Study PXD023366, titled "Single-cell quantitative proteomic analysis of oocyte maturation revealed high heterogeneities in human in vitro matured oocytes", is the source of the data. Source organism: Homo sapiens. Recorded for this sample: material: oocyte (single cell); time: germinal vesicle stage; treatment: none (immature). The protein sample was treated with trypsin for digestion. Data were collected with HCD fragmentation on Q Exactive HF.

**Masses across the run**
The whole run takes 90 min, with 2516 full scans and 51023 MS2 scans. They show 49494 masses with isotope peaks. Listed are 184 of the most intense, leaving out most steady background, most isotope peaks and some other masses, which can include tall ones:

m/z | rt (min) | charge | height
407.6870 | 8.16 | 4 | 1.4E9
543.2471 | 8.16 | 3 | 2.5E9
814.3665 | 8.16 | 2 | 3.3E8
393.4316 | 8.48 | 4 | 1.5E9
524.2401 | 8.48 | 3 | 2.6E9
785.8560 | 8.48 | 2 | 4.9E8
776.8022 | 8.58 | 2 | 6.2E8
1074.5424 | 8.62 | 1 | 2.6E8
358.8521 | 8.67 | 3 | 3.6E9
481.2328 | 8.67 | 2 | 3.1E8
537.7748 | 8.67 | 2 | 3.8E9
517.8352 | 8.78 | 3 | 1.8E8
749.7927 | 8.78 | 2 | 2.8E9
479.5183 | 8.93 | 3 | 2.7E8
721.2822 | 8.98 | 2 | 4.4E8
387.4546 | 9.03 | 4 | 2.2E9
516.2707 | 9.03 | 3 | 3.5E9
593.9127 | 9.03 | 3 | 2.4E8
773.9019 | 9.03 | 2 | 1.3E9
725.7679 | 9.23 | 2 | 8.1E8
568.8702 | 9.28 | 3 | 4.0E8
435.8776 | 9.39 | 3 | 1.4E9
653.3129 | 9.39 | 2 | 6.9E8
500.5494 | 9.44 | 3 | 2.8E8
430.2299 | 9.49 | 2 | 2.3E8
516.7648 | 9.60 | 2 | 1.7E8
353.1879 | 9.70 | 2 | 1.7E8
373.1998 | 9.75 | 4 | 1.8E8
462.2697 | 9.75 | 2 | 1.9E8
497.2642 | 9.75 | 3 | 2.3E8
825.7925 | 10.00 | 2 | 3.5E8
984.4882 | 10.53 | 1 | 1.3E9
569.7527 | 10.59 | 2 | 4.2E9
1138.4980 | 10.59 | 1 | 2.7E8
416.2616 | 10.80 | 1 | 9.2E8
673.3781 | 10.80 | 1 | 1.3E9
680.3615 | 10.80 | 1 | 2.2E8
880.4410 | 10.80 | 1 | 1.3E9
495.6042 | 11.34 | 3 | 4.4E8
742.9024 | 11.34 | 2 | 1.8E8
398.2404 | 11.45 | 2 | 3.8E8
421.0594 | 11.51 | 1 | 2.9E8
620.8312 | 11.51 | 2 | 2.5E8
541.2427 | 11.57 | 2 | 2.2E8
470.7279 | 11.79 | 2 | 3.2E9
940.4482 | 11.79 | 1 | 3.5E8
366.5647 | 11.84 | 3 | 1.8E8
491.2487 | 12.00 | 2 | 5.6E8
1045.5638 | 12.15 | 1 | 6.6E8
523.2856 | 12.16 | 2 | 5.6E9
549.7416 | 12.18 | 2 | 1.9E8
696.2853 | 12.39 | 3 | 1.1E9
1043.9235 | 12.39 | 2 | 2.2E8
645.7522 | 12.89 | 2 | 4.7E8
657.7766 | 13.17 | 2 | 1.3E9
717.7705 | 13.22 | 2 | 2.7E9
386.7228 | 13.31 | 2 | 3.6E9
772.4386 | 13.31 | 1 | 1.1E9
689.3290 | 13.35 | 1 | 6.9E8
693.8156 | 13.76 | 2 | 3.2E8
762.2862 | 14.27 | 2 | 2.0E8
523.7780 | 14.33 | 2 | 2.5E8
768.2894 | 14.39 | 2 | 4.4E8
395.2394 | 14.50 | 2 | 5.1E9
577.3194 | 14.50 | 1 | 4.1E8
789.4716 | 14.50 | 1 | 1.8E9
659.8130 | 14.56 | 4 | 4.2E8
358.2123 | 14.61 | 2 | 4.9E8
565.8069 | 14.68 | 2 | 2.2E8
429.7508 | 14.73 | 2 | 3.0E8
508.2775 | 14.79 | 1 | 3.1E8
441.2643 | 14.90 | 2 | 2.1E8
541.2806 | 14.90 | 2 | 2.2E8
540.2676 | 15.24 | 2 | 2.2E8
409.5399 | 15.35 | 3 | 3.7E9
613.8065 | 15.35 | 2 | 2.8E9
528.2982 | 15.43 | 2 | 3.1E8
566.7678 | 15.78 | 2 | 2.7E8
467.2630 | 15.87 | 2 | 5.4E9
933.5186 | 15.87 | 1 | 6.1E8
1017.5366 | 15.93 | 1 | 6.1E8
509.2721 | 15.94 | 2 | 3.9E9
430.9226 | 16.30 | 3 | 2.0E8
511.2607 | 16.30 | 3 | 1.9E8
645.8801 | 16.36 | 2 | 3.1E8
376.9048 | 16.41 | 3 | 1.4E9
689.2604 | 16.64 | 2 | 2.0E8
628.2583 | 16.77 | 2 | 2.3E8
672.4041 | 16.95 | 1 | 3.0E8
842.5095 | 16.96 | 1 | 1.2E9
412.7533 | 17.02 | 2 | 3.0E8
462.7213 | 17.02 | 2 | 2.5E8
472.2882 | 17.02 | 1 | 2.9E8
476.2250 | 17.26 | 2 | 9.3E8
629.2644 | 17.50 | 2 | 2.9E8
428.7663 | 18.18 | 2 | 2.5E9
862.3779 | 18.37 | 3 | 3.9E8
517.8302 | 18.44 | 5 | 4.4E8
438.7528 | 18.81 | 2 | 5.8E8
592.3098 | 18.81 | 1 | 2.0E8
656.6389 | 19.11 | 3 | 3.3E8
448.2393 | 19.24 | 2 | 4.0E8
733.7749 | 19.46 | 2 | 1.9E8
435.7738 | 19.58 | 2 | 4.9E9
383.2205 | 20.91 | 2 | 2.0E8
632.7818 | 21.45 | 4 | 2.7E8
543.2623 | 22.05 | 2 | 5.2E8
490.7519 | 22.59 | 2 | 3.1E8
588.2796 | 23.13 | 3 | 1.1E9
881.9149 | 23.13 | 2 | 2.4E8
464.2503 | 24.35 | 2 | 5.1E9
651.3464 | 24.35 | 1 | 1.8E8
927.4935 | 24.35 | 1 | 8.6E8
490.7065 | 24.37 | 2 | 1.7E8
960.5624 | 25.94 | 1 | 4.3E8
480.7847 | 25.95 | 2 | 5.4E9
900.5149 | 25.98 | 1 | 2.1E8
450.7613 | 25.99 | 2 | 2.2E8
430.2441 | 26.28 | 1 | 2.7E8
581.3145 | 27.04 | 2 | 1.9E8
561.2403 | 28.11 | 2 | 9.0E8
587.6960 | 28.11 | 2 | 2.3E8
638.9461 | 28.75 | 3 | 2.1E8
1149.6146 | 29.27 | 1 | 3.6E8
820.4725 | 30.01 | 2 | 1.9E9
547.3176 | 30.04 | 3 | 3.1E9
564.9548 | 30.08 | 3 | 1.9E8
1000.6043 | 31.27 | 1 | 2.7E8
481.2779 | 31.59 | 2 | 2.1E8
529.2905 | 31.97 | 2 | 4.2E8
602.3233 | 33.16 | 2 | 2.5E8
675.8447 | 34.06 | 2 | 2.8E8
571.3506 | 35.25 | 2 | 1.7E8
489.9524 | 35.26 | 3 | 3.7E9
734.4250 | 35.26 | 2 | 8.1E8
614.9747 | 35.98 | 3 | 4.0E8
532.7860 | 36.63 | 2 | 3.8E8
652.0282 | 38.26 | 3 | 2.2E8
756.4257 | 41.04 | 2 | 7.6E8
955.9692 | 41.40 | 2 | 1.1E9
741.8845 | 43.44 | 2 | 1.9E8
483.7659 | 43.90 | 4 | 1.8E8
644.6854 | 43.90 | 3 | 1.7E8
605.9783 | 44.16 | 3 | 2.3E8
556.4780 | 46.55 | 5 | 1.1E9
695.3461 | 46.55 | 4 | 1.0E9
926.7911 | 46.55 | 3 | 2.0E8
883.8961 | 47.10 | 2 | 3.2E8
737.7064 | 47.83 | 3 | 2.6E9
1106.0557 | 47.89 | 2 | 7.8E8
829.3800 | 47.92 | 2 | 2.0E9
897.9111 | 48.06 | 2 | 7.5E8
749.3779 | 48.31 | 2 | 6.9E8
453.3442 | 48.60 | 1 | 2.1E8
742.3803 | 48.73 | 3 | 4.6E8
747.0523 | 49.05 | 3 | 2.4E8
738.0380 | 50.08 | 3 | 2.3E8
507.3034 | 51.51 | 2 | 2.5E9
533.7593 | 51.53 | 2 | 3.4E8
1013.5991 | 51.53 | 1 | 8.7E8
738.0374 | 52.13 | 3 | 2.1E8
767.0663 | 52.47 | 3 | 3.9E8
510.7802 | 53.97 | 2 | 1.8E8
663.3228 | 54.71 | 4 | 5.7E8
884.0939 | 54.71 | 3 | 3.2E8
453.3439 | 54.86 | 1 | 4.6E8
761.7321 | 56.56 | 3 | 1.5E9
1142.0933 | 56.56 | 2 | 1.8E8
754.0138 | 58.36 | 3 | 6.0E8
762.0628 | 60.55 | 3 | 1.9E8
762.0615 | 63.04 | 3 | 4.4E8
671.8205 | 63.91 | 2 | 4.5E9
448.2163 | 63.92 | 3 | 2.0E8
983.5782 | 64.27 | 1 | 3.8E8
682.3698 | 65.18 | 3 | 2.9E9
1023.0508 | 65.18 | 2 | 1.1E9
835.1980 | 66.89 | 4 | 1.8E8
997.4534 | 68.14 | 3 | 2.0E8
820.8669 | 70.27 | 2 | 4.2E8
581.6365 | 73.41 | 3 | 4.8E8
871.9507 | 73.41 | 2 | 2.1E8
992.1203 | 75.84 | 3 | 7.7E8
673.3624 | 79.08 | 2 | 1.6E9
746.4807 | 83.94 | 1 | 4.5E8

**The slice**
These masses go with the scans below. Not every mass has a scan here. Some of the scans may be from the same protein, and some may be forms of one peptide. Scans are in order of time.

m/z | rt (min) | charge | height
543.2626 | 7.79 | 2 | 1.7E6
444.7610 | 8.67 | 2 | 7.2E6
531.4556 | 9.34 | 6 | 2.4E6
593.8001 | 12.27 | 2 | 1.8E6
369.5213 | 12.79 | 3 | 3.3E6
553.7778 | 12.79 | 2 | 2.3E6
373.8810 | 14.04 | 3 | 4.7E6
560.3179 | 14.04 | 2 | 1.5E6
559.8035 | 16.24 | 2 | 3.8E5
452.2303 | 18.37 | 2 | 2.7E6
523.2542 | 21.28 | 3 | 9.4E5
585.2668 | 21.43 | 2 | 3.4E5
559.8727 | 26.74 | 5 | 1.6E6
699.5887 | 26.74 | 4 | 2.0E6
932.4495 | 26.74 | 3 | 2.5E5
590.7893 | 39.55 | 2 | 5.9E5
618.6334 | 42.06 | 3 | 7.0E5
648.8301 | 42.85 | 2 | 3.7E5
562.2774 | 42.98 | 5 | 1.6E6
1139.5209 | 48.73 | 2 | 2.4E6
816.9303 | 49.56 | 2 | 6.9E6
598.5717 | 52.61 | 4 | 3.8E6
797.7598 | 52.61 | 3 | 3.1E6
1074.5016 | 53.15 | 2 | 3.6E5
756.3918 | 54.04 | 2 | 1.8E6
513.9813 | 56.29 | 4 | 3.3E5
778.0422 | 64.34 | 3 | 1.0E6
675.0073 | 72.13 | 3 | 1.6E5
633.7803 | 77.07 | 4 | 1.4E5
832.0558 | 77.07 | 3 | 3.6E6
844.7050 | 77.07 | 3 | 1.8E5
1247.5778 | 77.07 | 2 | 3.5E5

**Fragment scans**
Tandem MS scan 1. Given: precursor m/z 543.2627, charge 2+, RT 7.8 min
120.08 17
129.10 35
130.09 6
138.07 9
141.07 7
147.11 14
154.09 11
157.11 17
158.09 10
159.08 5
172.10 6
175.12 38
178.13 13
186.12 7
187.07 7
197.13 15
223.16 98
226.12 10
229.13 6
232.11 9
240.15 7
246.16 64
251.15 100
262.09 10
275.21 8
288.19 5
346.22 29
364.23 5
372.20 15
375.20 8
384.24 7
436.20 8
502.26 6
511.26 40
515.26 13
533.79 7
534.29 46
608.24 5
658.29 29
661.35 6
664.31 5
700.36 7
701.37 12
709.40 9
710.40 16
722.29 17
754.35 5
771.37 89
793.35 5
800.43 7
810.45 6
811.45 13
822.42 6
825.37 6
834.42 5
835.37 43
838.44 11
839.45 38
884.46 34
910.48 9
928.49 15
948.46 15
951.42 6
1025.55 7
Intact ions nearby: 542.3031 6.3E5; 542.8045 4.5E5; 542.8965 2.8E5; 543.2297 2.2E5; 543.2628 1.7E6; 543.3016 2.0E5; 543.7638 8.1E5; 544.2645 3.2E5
Matched peaks:
175.12  y1
436.20  y3
608.24  y5
722.29  y6
835.37  y7
948.46  y8
251.15  b2
364.23  b3
157.11  y1-18
158.09  y1-17
372.20  y3-64
658.29  y6-64
771.37  y7-64
884.46  y8-64
346.22  b3-18
223.16  a2
511.26  precursor-64^2
Suggested sequence: HLLNGDNM[+15.9949]R
Confidence: 99%
Also possible: none in contention

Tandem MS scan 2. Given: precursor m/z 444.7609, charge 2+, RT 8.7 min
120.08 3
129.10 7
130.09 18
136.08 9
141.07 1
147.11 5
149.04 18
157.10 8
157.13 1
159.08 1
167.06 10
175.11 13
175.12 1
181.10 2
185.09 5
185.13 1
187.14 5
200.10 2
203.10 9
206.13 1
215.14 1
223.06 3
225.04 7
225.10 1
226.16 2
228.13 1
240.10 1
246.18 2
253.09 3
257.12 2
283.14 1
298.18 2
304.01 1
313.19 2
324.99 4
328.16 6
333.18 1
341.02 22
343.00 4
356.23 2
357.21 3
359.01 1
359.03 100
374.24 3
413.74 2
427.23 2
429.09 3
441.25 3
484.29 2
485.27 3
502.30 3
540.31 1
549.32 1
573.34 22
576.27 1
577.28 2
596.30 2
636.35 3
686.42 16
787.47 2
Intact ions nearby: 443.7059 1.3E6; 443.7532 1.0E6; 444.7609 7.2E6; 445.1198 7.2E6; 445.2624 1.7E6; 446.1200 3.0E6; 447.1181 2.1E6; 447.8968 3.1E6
Matched peaks:
147.11  y1
246.18  y2
374.24  y3
502.30  y4
573.34  y5
686.42  y6
787.47  y7
203.10  b2
129.10  y1-18
130.09  y1-17
356.23  y3-18
357.21  y3-17
484.29  y4-18
485.27  y4-17
185.09  b2-18
298.18  b3-18
175.11  a2
313.19  internal IAQ
328.16  internal AQQ
427.23  internal AQQV
441.25  internal IAQQ
Suggested sequence: TTIAQQVK
Confidence: 99%
Also possible: none in contention

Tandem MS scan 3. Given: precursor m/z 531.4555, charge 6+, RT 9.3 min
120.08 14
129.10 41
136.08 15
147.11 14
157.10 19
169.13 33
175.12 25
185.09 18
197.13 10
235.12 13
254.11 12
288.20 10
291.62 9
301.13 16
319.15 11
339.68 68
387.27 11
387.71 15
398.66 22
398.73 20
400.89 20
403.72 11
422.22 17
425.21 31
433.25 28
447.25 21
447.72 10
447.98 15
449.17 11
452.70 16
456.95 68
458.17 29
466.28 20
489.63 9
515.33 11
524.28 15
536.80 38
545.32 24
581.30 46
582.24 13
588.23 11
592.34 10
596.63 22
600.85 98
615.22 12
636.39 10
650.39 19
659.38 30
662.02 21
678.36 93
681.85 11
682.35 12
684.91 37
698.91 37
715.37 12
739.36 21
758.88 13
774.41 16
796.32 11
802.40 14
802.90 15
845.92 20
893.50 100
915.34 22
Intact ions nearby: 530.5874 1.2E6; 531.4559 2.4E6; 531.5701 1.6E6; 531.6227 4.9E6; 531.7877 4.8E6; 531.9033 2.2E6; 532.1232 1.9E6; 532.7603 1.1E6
Matched peaks:
175.12  y1
288.20  y2
387.27  y3
515.33  y4
659.38  y6
398.73  y7^2
893.50  y8
447.25  y8^2
400.89  y11^3
715.37  y14^2
758.88  y15^2
802.40  y16^2
845.92  y17^2
596.63  y18^3
536.80  b9^2
600.85  b10^2
433.25  b11^3
698.91  b12^2
466.28  b12^3
662.02  b19^3
592.34  b10-17^2
157.10  internal PS-28
169.13  internal PV-28
185.09  internal PS
197.13  internal PV
235.12  internal PH
802.90  y16^2 iso1
Suggested sequence: RPVRPHTVEKPVPSSSGGDAHVPHGSQVIR
Confidence: 99%
Also possible: none in contention

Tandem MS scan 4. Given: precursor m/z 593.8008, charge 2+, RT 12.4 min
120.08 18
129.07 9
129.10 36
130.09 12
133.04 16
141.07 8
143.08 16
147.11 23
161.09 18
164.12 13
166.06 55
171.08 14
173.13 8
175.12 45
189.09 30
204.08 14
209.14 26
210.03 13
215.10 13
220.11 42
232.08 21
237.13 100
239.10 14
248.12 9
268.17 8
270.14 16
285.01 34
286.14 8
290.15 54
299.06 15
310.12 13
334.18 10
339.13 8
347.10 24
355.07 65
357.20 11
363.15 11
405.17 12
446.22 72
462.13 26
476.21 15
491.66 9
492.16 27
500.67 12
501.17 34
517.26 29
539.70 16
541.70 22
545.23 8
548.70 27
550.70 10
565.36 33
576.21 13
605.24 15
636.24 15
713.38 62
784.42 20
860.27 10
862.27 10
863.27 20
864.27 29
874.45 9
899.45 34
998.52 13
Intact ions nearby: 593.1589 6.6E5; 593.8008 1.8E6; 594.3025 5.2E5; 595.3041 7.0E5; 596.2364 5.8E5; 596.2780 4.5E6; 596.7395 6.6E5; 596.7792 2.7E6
Matched peaks:
147.11  y1
446.22  y4
517.26  y5
713.38  y7
357.20  y7^2
784.42  y8
899.45  y9
998.52  y10
189.09  b2
129.10  y1-18
130.09  y1-17
171.08  b2-18
270.14  b3-18
161.09  a2
268.17  internal APV
286.14  internal VDA
Suggested sequence: STVDAPVAPSDK
Confidence: 99%
Also possible: none in contention

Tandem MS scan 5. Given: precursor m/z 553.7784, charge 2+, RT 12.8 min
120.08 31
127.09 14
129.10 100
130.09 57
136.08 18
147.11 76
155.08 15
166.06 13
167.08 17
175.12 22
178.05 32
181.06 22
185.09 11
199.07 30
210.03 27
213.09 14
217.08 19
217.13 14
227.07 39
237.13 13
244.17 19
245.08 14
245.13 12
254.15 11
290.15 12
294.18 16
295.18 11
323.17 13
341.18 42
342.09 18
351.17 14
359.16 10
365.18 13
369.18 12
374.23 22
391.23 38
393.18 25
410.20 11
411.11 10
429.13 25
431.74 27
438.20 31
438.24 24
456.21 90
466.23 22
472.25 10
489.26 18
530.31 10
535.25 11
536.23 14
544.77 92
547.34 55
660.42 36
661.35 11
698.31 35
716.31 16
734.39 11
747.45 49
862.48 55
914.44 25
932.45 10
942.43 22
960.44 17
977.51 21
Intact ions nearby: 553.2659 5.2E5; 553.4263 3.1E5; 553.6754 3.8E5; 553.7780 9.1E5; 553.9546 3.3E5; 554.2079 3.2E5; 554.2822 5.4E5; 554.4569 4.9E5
Matched peaks:
147.11  y1
294.18  y2
391.23  y3
547.34  y4
660.42  y5
747.45  y6
374.23  y6^2
862.48  y7
431.74  y7^2
977.51  y8
489.26  y8^2
245.08  b2
716.31  b6
960.44  b8
129.10  y1-18
130.09  y1-17
530.31  y4-17
227.07  b2-18
342.09  b3-18
429.13  b4-18
698.31  b6-18
942.43  b8-18
217.08  a2
932.45  a8
544.77  precursor-18^2
217.13  internal PF-28
245.13  internal PF
472.25  internal DSIR
120.08  imm. F
Suggested sequence: EDDSIRPFK
Confidence: 99%
Also possible: none in contention

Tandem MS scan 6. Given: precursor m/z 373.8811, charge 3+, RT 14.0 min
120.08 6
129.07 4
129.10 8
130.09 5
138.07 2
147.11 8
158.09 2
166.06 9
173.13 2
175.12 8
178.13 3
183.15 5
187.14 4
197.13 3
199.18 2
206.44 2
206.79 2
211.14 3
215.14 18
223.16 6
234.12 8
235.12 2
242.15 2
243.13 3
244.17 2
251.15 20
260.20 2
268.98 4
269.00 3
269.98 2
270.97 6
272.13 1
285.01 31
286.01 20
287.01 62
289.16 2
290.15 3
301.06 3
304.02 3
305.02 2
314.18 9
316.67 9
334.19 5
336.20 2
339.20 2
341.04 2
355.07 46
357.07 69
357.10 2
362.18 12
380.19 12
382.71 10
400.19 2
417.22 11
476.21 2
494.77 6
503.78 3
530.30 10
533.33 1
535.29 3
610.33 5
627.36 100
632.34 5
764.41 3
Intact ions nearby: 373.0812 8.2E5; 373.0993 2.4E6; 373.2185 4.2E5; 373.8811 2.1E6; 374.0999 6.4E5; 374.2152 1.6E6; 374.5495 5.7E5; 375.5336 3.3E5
Matched peaks:
175.12  y1
289.16  y2
417.22  y3
530.30  y4
627.36  y5
314.18  y5^2
764.41  y6
382.71  y6^2
503.78  y8^2
243.13  b2
158.09  y1-17
272.13  y2-17
400.19  y3-17
610.33  y5-17
494.77  y8-18^2
215.14  a2
339.20  internal PLQ
362.18  internal ELH-18
380.19  internal ELH
Suggested sequence: LELHPLQNR
Confidence: 99%
Also possible: none in contention

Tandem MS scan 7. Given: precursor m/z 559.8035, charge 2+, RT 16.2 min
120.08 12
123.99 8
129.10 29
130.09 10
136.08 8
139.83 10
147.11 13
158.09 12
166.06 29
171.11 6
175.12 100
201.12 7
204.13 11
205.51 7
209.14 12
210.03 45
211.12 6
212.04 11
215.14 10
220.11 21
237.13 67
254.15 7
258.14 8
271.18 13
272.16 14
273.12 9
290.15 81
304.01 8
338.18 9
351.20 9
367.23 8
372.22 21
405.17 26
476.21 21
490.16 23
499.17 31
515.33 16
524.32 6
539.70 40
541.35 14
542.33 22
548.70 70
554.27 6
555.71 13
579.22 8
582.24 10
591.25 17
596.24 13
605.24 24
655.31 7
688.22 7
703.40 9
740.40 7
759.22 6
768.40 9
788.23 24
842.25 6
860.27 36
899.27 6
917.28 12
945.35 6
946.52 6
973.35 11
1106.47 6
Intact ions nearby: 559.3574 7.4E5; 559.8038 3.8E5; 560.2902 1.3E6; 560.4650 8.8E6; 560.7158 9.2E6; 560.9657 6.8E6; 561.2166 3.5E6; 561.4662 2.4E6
Matched peaks:
147.11  y1
204.13  y2
351.20  y3
554.27  b6
655.31  b7
768.40  b8
129.10  y1-18
130.09  y1-17
211.12  b2-17
740.40  a8
120.08  imm. F
Suggested sequence: ARPGGDTIFGK
Confidence: 85%
Also possible: none in contention

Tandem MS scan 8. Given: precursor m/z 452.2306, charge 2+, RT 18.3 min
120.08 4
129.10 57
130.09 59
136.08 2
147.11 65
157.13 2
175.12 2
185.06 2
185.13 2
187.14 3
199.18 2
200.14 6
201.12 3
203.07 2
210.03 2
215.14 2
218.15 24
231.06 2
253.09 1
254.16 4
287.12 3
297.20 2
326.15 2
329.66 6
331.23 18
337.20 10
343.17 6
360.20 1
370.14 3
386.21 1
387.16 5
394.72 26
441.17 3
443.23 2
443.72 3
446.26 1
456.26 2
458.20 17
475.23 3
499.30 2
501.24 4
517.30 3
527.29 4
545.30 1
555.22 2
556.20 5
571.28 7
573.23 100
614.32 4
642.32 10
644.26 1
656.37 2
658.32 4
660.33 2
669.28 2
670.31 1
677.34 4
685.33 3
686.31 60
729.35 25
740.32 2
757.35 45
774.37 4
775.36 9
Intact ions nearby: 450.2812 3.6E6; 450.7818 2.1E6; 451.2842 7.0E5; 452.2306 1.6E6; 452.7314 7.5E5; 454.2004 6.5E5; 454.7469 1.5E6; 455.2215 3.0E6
Matched peaks:
147.11  y1
218.15  y2
660.33  y6
775.36  y7
443.23  b4
686.31  b6
757.35  b7
129.10  y1-18
130.09  y1-17
200.14  y2-18
201.12  y2-17
571.28  y5-18
642.32  y6-18
669.28  b6-17
740.32  b7-17
658.32  a6
729.35  a7
443.72  precursor-17^2
Suggested sequence: KDAQDQAK
Confidence: 95%
Also possible: none in contention

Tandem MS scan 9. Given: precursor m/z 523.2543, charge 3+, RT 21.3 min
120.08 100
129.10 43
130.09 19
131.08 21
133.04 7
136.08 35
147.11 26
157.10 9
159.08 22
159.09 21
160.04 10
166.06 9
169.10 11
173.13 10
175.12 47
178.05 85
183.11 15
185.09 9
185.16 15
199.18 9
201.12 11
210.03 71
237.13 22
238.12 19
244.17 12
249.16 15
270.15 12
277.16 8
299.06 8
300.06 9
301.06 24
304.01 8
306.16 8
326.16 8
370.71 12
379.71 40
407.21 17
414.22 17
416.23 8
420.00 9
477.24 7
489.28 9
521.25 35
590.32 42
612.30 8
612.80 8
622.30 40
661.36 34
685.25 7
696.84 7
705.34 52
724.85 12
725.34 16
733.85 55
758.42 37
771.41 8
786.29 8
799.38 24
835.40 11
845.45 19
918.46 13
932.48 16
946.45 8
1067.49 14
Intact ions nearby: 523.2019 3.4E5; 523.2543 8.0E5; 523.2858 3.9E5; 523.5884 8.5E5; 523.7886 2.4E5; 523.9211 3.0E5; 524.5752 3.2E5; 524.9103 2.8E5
Matched peaks:
175.12  y1
306.16  y2
407.21  y3
521.25  y4
622.30  y5
1067.49  y10
612.30  y11^2
705.34  y12^2
733.85  y13^2
159.08  b2
799.38  b8
946.45  b9
724.85  y13-18^2
131.08  a2
918.46  a9
120.08  imm. F
159.09  imm. W
612.80  y11^2 iso1
725.34  y13-18^2 iso1
Suggested sequence: TGWRPGSGFTNTMR
Confidence: 99%
Also possible: none in contention

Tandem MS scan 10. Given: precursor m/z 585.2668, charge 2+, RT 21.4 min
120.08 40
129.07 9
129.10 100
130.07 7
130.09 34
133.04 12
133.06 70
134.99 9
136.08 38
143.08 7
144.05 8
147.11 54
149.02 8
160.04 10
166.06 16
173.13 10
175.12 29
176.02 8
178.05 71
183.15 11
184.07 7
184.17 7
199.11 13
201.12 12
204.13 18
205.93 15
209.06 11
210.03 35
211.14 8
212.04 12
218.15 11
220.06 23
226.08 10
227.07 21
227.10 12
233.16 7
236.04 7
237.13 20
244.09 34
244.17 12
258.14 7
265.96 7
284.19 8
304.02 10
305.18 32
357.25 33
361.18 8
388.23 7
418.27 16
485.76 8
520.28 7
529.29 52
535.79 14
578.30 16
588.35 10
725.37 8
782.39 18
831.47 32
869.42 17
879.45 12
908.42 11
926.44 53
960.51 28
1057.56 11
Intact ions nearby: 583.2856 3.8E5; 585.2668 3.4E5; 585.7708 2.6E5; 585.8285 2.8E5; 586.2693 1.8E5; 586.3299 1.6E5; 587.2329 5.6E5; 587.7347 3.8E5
Matched peaks:
147.11  y1
204.13  y2
305.18  y3
418.27  y4
578.30  y5
725.37  y6
782.39  y7
869.42  y8
926.44  y9
244.09  b2
129.10  y1-18
130.09  y1-17
908.42  y9-18
226.08  b2-18
227.07  b2-17
120.08  imm. F
133.04  imm. C(cam)
Suggested sequence: DQGSGFC[+57.0215]ITGK
Confidence: 99%
Also possible: none in contention

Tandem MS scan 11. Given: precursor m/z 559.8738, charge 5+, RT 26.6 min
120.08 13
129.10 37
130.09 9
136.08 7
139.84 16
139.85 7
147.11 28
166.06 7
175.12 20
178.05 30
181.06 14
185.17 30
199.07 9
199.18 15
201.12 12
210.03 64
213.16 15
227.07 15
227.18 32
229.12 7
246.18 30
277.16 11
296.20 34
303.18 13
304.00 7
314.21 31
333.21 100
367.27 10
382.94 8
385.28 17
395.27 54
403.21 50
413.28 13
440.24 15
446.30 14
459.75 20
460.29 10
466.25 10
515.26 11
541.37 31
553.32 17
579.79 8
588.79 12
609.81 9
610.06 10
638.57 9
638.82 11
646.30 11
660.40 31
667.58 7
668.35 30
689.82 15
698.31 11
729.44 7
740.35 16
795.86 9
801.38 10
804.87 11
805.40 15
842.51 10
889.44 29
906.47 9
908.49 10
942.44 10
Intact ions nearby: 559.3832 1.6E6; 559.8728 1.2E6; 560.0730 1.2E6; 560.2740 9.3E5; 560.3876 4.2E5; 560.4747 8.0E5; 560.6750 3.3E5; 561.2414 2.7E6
Matched peaks:
175.12  y1
303.18  y2
440.24  y3
553.32  y4
277.16  y4^2
668.35  y5
805.40  y6
403.21  y6^2
459.75  y7^2
588.79  y9^2
646.30  y10^2
689.82  y11^2
740.35  y12^2
804.87  y13^2
515.26  y8-18^2
579.79  y9-18^2
795.86  y13-18^2
227.07  b2-18
698.31  b6-18
942.44  b8-18
801.38  b14-18^2
120.08  imm. F
Suggested sequence: EDDSIRPFKVETSDEEIHDLHQR
Confidence: 99%
Also possible: none in contention

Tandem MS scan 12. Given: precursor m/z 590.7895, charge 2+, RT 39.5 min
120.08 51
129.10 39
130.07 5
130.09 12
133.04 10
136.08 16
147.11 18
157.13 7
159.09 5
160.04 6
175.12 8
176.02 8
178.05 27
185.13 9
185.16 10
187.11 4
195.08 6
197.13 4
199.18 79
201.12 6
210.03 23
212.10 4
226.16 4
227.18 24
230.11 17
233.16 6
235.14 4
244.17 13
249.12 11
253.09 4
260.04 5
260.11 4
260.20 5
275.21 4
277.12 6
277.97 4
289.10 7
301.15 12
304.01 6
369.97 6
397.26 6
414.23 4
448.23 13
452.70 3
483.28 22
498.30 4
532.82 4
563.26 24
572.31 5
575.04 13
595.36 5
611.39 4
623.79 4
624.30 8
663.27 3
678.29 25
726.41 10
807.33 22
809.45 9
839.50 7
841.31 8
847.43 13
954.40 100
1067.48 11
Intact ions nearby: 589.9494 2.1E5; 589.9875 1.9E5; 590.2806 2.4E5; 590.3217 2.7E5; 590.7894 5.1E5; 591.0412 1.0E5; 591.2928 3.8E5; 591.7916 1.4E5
Matched peaks:
448.23  y3
563.26  y4
678.29  y5
807.33  y6
954.40  y7
1067.48  y8
227.18  b2
199.18  a2
249.12  internal FE-28
277.12  internal FE
120.08  imm. F
133.04  imm. C(cam)
Suggested sequence: IIFEDDRC[+57.0215]L
Confidence: 99%
Also possible: none in contention

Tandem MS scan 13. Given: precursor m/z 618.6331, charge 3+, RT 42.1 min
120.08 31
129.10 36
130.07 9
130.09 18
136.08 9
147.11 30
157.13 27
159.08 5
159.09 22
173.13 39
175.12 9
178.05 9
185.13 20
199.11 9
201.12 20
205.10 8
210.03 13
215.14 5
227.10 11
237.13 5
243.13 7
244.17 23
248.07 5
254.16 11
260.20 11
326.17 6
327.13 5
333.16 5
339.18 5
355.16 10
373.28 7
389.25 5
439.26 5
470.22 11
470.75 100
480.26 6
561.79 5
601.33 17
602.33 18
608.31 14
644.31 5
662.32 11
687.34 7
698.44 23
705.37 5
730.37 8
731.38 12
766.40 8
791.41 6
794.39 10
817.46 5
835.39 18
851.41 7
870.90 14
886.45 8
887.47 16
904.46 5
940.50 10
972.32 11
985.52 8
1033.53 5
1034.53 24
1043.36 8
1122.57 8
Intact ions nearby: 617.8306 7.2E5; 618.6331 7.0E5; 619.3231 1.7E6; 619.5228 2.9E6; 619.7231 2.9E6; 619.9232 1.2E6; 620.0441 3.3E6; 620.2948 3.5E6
Matched peaks:
147.11  y1
260.20  y2
373.28  y3
698.44  y6
985.52  y9
1122.57  y10
561.79  y10^2
835.39  y14^2
870.90  y15^2
185.13  b2
129.10  y1-18
130.09  y1-17
157.13  a2
244.17  a3
326.17  internal PVE
439.26  internal PVEL
159.09  imm. W
Suggested sequence: IASC[+57.0215]WNHDGDPVELLK
Confidence: 99%
Also possible: none in contention

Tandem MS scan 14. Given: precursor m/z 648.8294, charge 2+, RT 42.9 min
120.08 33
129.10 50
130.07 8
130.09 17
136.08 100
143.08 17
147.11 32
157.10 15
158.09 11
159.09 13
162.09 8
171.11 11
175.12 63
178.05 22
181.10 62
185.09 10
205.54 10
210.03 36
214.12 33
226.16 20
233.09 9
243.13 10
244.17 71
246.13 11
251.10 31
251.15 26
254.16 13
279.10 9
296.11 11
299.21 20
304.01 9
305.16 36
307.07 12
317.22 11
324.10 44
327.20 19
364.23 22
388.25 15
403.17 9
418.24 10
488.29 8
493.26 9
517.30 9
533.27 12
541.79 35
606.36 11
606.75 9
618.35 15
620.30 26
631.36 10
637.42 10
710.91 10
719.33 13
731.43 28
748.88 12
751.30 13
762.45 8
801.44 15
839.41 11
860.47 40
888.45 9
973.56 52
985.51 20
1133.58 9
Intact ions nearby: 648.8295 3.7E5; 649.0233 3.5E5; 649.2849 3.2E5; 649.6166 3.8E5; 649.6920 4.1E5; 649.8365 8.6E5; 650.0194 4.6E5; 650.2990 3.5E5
Matched peaks:
147.11  y1
317.22  y3
388.25  y4
517.30  y5
618.35  y6
731.43  y7
860.47  y8
973.56  y9
1133.58  y10
324.10  b2
129.10  y1-18
130.09  y1-17
299.21  y3-18
296.11  a2
403.17  internal C[+57.0215]LE
136.08  imm. Y
Suggested sequence: YC[+57.0215]LELTEAGLK
Confidence: 99%
Also possible: none in contention

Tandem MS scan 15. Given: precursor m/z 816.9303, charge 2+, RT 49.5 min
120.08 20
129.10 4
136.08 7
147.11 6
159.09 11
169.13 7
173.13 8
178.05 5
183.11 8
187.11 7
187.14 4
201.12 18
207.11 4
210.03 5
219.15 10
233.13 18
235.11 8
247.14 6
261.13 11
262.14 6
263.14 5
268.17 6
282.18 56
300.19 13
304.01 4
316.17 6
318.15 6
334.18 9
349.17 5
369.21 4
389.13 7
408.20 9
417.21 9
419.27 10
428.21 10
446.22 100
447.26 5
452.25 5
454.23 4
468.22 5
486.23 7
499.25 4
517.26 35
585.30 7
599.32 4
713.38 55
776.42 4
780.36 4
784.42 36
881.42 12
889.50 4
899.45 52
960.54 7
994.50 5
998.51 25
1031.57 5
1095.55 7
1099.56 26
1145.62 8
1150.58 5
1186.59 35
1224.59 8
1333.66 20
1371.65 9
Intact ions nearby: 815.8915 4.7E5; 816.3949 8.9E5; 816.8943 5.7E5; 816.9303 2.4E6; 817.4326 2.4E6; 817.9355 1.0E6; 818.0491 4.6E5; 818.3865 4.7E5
Compared with scan 4, the neutral mass is about 446.26 Da heavier. The peaks in common include scan 4's y1, y4, y5, y7, y8, y9 and y10.
Matched peaks:
147.11  y1
262.14  y2
349.17  y3
446.22  y4
517.26  y5
713.38  y7
784.42  y8
899.45  y9
998.51  y10
1099.56  y11
1186.59  y12
1333.66  y13
201.12  b2
300.19  b3
447.26  b4
129.10  y1-18
428.21  y4-18
499.25  y5-18
183.11  b2-18
282.18  b3-18
173.13  a2
419.27  a4
187.11  internal SV
207.11  internal FS-28
219.15  internal VF-28
235.11  internal FS
247.14  internal VF
268.17  internal APV
316.17  internal SVF-18
334.18  internal SVF
452.25  internal PVAPS
120.08  imm. F
Suggested sequence: LSVFSTVDAPVAPSDK
Confidence: 99%
Also possible: none in contention
Apparently also in the isolation window: M[+15.9949]LFETLTC[+57.0215]SSGTLR, charge 2, m/z 816.39; its peaks: b2 261.13, b3 408.20, y7 780.36, y8 881.42, y9 994.50, y10 1095.55, y11 1224.59, y12 1371.65

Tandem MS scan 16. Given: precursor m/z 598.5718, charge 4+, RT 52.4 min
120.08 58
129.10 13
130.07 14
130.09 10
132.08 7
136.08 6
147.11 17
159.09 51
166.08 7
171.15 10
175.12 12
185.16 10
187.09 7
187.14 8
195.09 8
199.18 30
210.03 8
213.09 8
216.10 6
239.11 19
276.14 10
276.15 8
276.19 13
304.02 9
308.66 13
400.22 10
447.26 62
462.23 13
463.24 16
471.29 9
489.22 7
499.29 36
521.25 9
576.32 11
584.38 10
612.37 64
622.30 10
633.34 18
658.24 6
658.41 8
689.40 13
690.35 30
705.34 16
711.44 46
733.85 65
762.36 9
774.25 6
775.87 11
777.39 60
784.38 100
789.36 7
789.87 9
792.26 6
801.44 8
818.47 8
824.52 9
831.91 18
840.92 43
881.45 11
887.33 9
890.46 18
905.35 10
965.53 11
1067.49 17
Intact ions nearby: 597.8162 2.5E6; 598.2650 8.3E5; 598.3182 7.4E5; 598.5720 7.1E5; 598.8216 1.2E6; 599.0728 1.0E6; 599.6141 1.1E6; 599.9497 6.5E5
Relative to scan 9, the neutral mass is about 823.52 Da heavier. Shared peaks include scan 9's y1, y4, y5, y10, y12^2 and y13^2.
Matched peaks:
175.12  y1
521.25  y4
622.30  y5
1067.49  y10
705.34  y12^2
733.85  y13^2
784.38  y14^2
840.92  y15^2
890.46  y16^2
400.22  b4
499.29  b5
612.37  b6
711.44  b7
824.52  b8
831.91  y15-18^2
881.45  y16-18^2
576.32  b11-17^2
471.29  a5
584.38  a6
216.10  internal TN
120.08  imm. F
159.09  imm. W
Suggested sequence: KGDVVIVLTGWRPGSGFTNTMR
Confidence: 99%
Also possible: none in contention

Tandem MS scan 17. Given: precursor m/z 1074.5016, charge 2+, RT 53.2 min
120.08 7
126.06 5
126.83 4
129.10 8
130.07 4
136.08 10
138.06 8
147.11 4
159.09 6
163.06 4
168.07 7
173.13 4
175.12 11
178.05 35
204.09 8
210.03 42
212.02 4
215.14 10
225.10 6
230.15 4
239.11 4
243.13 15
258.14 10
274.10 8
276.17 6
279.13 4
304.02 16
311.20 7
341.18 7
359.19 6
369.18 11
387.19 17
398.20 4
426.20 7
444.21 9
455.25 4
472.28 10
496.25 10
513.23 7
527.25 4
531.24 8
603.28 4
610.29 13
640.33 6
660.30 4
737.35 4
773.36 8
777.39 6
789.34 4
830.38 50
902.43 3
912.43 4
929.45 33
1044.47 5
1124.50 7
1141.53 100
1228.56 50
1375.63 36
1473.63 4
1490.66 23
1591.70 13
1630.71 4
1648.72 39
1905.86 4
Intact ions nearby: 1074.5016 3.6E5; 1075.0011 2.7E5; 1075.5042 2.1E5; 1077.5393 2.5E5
Matched peaks:
175.12  y1
276.17  y2
496.25  y4
610.29  y5
830.38  y7
929.45  y8
1044.47  y9
1141.53  y10
1228.56  y11
1490.66  y13
1591.70  y14
1648.72  y15
1905.86  y18
243.13  b2
387.19  b4
1375.63  b14
912.43  y8-17
1124.50  y10-17
1473.63  y13-17
1630.71  y15-18
369.18  b4-18
640.33  b7-18
902.43  b9-18
215.14  a2
359.19  a4
258.14  internal SGL
274.10  internal ESG
120.08  imm. F
136.08  imm. Y
Suggested sequence: IESGLGTDFSPDVGYNGYTR
Confidence: 99%
Also possible: none in contention

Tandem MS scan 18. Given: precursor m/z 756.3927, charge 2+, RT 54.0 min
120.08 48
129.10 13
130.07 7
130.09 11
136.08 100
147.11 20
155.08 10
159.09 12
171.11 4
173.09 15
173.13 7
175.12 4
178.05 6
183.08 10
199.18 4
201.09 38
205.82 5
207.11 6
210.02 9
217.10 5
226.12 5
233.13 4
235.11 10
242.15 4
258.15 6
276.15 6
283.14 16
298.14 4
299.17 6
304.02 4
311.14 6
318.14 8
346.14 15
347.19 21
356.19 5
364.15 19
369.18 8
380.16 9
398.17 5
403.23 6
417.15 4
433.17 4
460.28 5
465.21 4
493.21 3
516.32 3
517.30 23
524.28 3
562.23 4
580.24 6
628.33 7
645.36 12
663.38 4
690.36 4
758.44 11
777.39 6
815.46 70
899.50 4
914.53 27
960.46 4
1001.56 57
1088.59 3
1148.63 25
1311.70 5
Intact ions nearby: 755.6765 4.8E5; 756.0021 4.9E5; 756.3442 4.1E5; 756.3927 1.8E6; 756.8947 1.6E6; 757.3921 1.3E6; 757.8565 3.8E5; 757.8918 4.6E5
Matched peaks:
147.11  y1
276.15  y2
347.19  y3
460.28  y4
517.30  y5
645.36  y6
758.44  y7
815.46  y8
914.53  y9
1001.56  y10
1148.63  y11
1311.70  y12
201.09  b2
364.15  b3
129.10  y1-18
130.09  y1-17
258.15  y2-18
628.33  y6-17
183.08  b2-18
346.14  b3-18
493.21  b4-18
580.24  b5-18
173.09  a2
171.11  internal GL
207.11  internal AY-28
235.11  internal AY
242.15  internal LQ
283.14  internal YF-28
299.17  internal GLQ
311.14  internal YF
356.19  internal GLQG
380.16  internal YFS-18
398.17  internal YFS
120.08  imm. F
136.08  imm. Y
Suggested sequence: EAYFSVGLQGIAEK
Confidence: 99%
Also possible: none in contention

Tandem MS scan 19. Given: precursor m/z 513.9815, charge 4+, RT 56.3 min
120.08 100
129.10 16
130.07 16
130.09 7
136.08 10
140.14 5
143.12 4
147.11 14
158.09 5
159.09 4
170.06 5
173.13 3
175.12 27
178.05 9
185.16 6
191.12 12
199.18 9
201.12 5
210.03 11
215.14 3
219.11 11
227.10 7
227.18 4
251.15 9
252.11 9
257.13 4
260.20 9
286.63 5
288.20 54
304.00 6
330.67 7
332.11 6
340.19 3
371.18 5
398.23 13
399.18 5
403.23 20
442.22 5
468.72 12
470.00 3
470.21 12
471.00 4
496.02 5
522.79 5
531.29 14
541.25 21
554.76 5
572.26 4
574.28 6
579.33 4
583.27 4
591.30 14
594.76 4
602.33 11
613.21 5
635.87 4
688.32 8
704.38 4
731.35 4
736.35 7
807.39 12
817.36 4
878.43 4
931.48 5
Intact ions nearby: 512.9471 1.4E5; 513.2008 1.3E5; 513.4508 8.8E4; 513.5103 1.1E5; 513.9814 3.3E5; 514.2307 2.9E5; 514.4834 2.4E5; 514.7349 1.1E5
Matched peaks:
175.12  y1
288.20  y2
403.23  y3
531.29  y4
602.33  y5
252.11  b3
399.18  b4
470.21  b5
541.25  b6
688.32  b7
817.36  b8
613.21  b11^2
158.09  y1-17
371.18  a4
442.22  a5
191.12  internal FA-28
199.18  internal LL-28
219.11  internal FA
227.10  internal EP
227.18  internal LL
120.08  imm. F
Suggested sequence: GGHFAAFEEPELLAQDIR and an iron(III) ion in place of three protons (+52.911 Da), position not fixed by the fragments
Confidence: 90%
Also possible: none in contention

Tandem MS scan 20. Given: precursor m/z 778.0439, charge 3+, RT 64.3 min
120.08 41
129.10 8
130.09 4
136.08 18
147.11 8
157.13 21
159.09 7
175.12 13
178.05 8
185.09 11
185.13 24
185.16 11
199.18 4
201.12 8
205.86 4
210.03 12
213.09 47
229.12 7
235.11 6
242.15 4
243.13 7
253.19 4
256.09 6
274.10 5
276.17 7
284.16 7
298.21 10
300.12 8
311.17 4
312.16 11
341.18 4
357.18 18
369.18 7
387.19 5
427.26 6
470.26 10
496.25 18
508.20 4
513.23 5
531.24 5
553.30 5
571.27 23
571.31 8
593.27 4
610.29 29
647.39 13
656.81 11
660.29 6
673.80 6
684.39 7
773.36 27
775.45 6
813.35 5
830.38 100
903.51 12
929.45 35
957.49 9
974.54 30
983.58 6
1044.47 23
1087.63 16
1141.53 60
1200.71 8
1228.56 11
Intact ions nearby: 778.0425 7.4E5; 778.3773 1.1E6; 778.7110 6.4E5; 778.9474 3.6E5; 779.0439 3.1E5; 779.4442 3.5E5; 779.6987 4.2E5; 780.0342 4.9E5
Compared with scan 17, the neutral mass is about 184.12 Da heavier. Recurring here: that scan's y2, y4, y5, y7, y8, y9, y10 and y11. Shifted by that mass: that scan's b2 to 427.26 (b4 here), b4 to 571.31 (b6 here).
Matched peaks:
175.12  y1
276.17  y2
496.25  y4
610.29  y5
773.36  y6
387.19  y6^2
830.38  y7
929.45  y8
1044.47  y9
1141.53  y10
571.27  y10^2
1228.56  y11
185.13  b2
298.21  b3
427.26  b4
571.31  b6
684.39  b7
957.49  b10
593.27  y5-17
813.35  y7-17
553.30  b6-18
157.13  a2
185.09  internal SP
213.09  internal PD
235.11  internal FS
243.13  internal IE
256.09  internal ESG-18
274.10  internal ESG
300.12  internal SPD
312.16  internal PDV
369.18  internal PDVG
120.08  imm. F
136.08  imm. Y
Suggested sequence: ALIESGLGTDFSPDVGYNGYTR
Confidence: 99%
Also possible: none in contention

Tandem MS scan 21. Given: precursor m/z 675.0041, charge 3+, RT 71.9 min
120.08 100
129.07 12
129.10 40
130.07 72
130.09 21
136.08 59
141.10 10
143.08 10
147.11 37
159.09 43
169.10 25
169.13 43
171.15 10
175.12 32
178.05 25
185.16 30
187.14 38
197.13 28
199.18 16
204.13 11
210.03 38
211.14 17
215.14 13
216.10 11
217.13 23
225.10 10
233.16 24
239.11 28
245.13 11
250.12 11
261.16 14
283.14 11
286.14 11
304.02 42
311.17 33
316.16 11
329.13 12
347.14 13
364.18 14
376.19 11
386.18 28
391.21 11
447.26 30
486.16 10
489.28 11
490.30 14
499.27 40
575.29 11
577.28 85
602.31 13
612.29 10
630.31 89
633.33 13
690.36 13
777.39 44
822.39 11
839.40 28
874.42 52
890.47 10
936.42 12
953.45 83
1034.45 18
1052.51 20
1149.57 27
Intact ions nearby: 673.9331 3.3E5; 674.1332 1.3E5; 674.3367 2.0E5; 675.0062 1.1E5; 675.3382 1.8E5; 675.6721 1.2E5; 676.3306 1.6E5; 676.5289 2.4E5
Matched peaks:
175.12  y1
391.21  y3
577.28  y5
839.40  y7
953.45  y8
1052.51  y9
1149.57  y10
575.29  y10^2
239.11  b2
386.18  b3
499.27  b4
630.31  b5
364.18  b6^2
874.42  b7
936.42  y8-17
612.29  b5-18
602.31  a5
169.13  internal PV-28
197.13  internal PV
233.16  internal FL-28
245.13  internal LM
261.16  internal FL
286.14  internal VGE
311.17  internal PVN
120.08  imm. F
136.08  imm. Y
Suggested sequence: THFLMPFPVNYVGECIR
Confidence: 99%
Also possible: none in contention

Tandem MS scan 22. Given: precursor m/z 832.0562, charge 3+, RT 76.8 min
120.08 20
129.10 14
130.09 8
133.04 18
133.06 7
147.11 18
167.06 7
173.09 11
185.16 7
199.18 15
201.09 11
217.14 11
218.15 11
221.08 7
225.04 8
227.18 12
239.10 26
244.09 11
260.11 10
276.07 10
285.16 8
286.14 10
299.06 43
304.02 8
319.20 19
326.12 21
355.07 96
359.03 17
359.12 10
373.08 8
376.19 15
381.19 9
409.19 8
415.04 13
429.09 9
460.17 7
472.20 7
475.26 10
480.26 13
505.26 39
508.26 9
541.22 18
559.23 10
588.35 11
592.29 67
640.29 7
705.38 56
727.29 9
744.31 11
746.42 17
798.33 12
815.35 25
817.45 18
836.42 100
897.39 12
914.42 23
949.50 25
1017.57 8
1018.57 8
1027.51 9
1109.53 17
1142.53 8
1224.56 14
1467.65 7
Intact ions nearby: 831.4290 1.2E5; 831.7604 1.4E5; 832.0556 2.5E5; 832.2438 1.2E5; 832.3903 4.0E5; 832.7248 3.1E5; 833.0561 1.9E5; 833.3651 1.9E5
Matched peaks:
147.11  y1
218.15  y2
319.20  y3
505.26  y5
592.29  y6
705.38  y7
836.42  y8
949.50  y9
1109.53  y10
1224.56  y11
1467.65  y14
201.09  b2
460.17  b5
559.23  b6
744.31  b8
815.35  b9
914.42  b10
1027.51  b11
1142.53  b12
129.10  y1-18
130.09  y1-17
541.22  b6-18
727.29  b8-17
798.33  b9-17
897.39  b10-17
173.09  a2
244.09  internal DGA
276.07  internal DC[+57.0215]
285.16  internal VAN
286.14  internal DVA
359.12  internal DGAD
133.04  imm. C(cam)
Suggested sequence: AEGSDVANAVLDGADC[+57.0215]IMLSGETAK
Confidence: 99%
Also possible: none in contention

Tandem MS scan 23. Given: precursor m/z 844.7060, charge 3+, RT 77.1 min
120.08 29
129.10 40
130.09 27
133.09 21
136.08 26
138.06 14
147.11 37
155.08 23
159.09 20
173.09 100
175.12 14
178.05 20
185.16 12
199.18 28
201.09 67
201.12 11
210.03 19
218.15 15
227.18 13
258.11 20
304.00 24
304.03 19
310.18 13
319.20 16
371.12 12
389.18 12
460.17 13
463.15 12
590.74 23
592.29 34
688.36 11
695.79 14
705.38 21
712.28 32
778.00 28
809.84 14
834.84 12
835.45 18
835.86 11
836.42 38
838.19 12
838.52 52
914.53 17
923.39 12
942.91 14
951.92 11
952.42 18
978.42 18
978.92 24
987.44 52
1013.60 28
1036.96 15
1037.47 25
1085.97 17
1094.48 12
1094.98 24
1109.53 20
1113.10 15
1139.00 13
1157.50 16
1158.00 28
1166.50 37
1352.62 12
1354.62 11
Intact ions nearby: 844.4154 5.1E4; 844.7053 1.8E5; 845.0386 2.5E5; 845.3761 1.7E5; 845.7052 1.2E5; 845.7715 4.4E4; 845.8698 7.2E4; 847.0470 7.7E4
Against scan 22, the neutral mass is about 37.95 Da heavier. Shared peaks include scan 22's b5, y1, y2, y3, y6, y7, y8 and y10.
Matched peaks:
147.11  y1
218.15  y2
319.20  y3
592.29  y6
705.38  y7
836.42  y8
1109.53  y10
695.79  y13^2
809.84  y15^2
951.92  y18^2
987.44  y19^2
1036.96  y20^2
1094.48  y21^2
1166.50  y23^2
201.09  b2
258.11  b3
460.17  b5
129.10  y1-18
130.09  y1-17
201.12  y2-17
688.36  y7-17
942.91  y18-18^2
978.42  y19-18^2
978.92  y19-17^2
1085.97  y21-17^2
1157.50  y23-18^2
1158.00  y23-17^2
173.09  a2
389.18  internal MLSG
952.42  y18^2 iso1
1037.47  y20^2 iso1
1094.98  y21^2 iso1
Suggested sequence: AEGSDVANAVLDGADC[+57.0215]IMLSGETAK, carrying a potassium ion in place of a proton (+37.956 Da) at an undetermined site
Confidence: 90%
Also possible: none in contention

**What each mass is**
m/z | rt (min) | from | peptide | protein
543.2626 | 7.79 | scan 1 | HLLNGDNM[+15.9949]R | PITRM1
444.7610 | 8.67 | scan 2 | TTIAQQVK | NSF
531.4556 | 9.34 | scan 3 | RPVRPHTVEKPVPSSSGGDAHVPHGSQVIR | PITRM1
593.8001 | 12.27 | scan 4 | STVDAPVAPSDK | PITRM1
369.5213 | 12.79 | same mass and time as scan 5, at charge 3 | EDDSIRPFK | EPHX1
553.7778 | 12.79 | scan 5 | EDDSIRPFK | EPHX1
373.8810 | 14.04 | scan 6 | LELHPLQNR | EIF4E1B
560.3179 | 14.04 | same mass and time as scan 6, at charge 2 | LELHPLQNR | EIF4E1B
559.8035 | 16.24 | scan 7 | ARPGGDTIFGK | HINT1
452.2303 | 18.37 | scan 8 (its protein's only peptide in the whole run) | KDAQDQAK | PKD1L2 (rests on one peptide)
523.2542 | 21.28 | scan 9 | TGWRPGSGFTNTMR | PKM
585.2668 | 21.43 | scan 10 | DQGSGFC[+57.0215]ITGK | HBS1L
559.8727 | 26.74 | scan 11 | EDDSIRPFKVETSDEEIHDLHQR | EPHX1
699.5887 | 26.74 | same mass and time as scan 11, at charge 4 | EDDSIRPFKVETSDEEIHDLHQR | EPHX1
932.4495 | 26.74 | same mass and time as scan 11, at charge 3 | EDDSIRPFKVETSDEEIHDLHQR | EPHX1
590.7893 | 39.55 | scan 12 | IIFEDDRC[+57.0215]L | HINT1
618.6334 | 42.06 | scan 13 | IASC[+57.0215]WNHDGDPVELLK | PITRM1
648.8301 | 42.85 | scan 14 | YC[+57.0215]LELTEAGLK | GSKIP
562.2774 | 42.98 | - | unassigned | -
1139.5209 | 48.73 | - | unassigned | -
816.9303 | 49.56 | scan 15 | LSVFSTVDAPVAPSDK | PITRM1
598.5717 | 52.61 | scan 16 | KGDVVIVLTGWRPGSGFTNTMR | PKM
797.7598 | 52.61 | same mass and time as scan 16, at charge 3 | KGDVVIVLTGWRPGSGFTNTMR | PKM
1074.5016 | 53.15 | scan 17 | IESGLGTDFSPDVGYNGYTR | PITRM1
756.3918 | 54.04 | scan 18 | EAYFSVGLQGIAEK | PITRM1
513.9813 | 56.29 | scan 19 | GGHFAAFEEPELLAQDIR + an iron(III) ion in place of three protons (+52.911 Da) (site open) | EPHX1
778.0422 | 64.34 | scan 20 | ALIESGLGTDFSPDVGYNGYTR | PITRM1
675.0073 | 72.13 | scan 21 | THFLMPFPVNYVGECIR | PITRM1
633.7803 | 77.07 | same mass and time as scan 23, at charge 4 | AEGSDVANAVLDGADC[+57.0215]IMLSGETAK with a potassium ion in place of a proton (+37.956 Da); the site is not settled | PKM
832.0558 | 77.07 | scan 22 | AEGSDVANAVLDGADC[+57.0215]IMLSGETAK | PKM
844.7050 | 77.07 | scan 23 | AEGSDVANAVLDGADC[+57.0215]IMLSGETAK plus a potassium ion in place of a proton (+37.956 Da), site not determined | PKM
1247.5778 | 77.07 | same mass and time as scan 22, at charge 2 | AEGSDVANAVLDGADC[+57.0215]IMLSGETAK | PKM

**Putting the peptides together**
- Scans 1, 3, 4, 13, 15, 17, 18, 20 and 21: 9 peptides of Presequence protease, mitochondrial (PITRM1, Q5JRX3). These scans cover residues 364-399, 451-466, 771-779, 811-840, 855-871 and 957-972 of its 1037 residues.
- Scans 5, 11 and 19: 3 peptides of Epoxide hydrolase 1 (EPHX1, P07099). These scans cover residues 44-66 and 429-446 of its 455 residues.
- Scans 7 and 12: 2 peptides of Adenosine 5'-monophosphoramidase HINT1 (HINT1, P49773). These scans cover residues 11-21 and 31-39 of its 126 residues.
- Scans 9, 16, 22 and 23: 3 peptides of Pyruvate kinase PKM (PKM, P14618). These scans cover residues 343-367 and 505-526 of its 531 residues.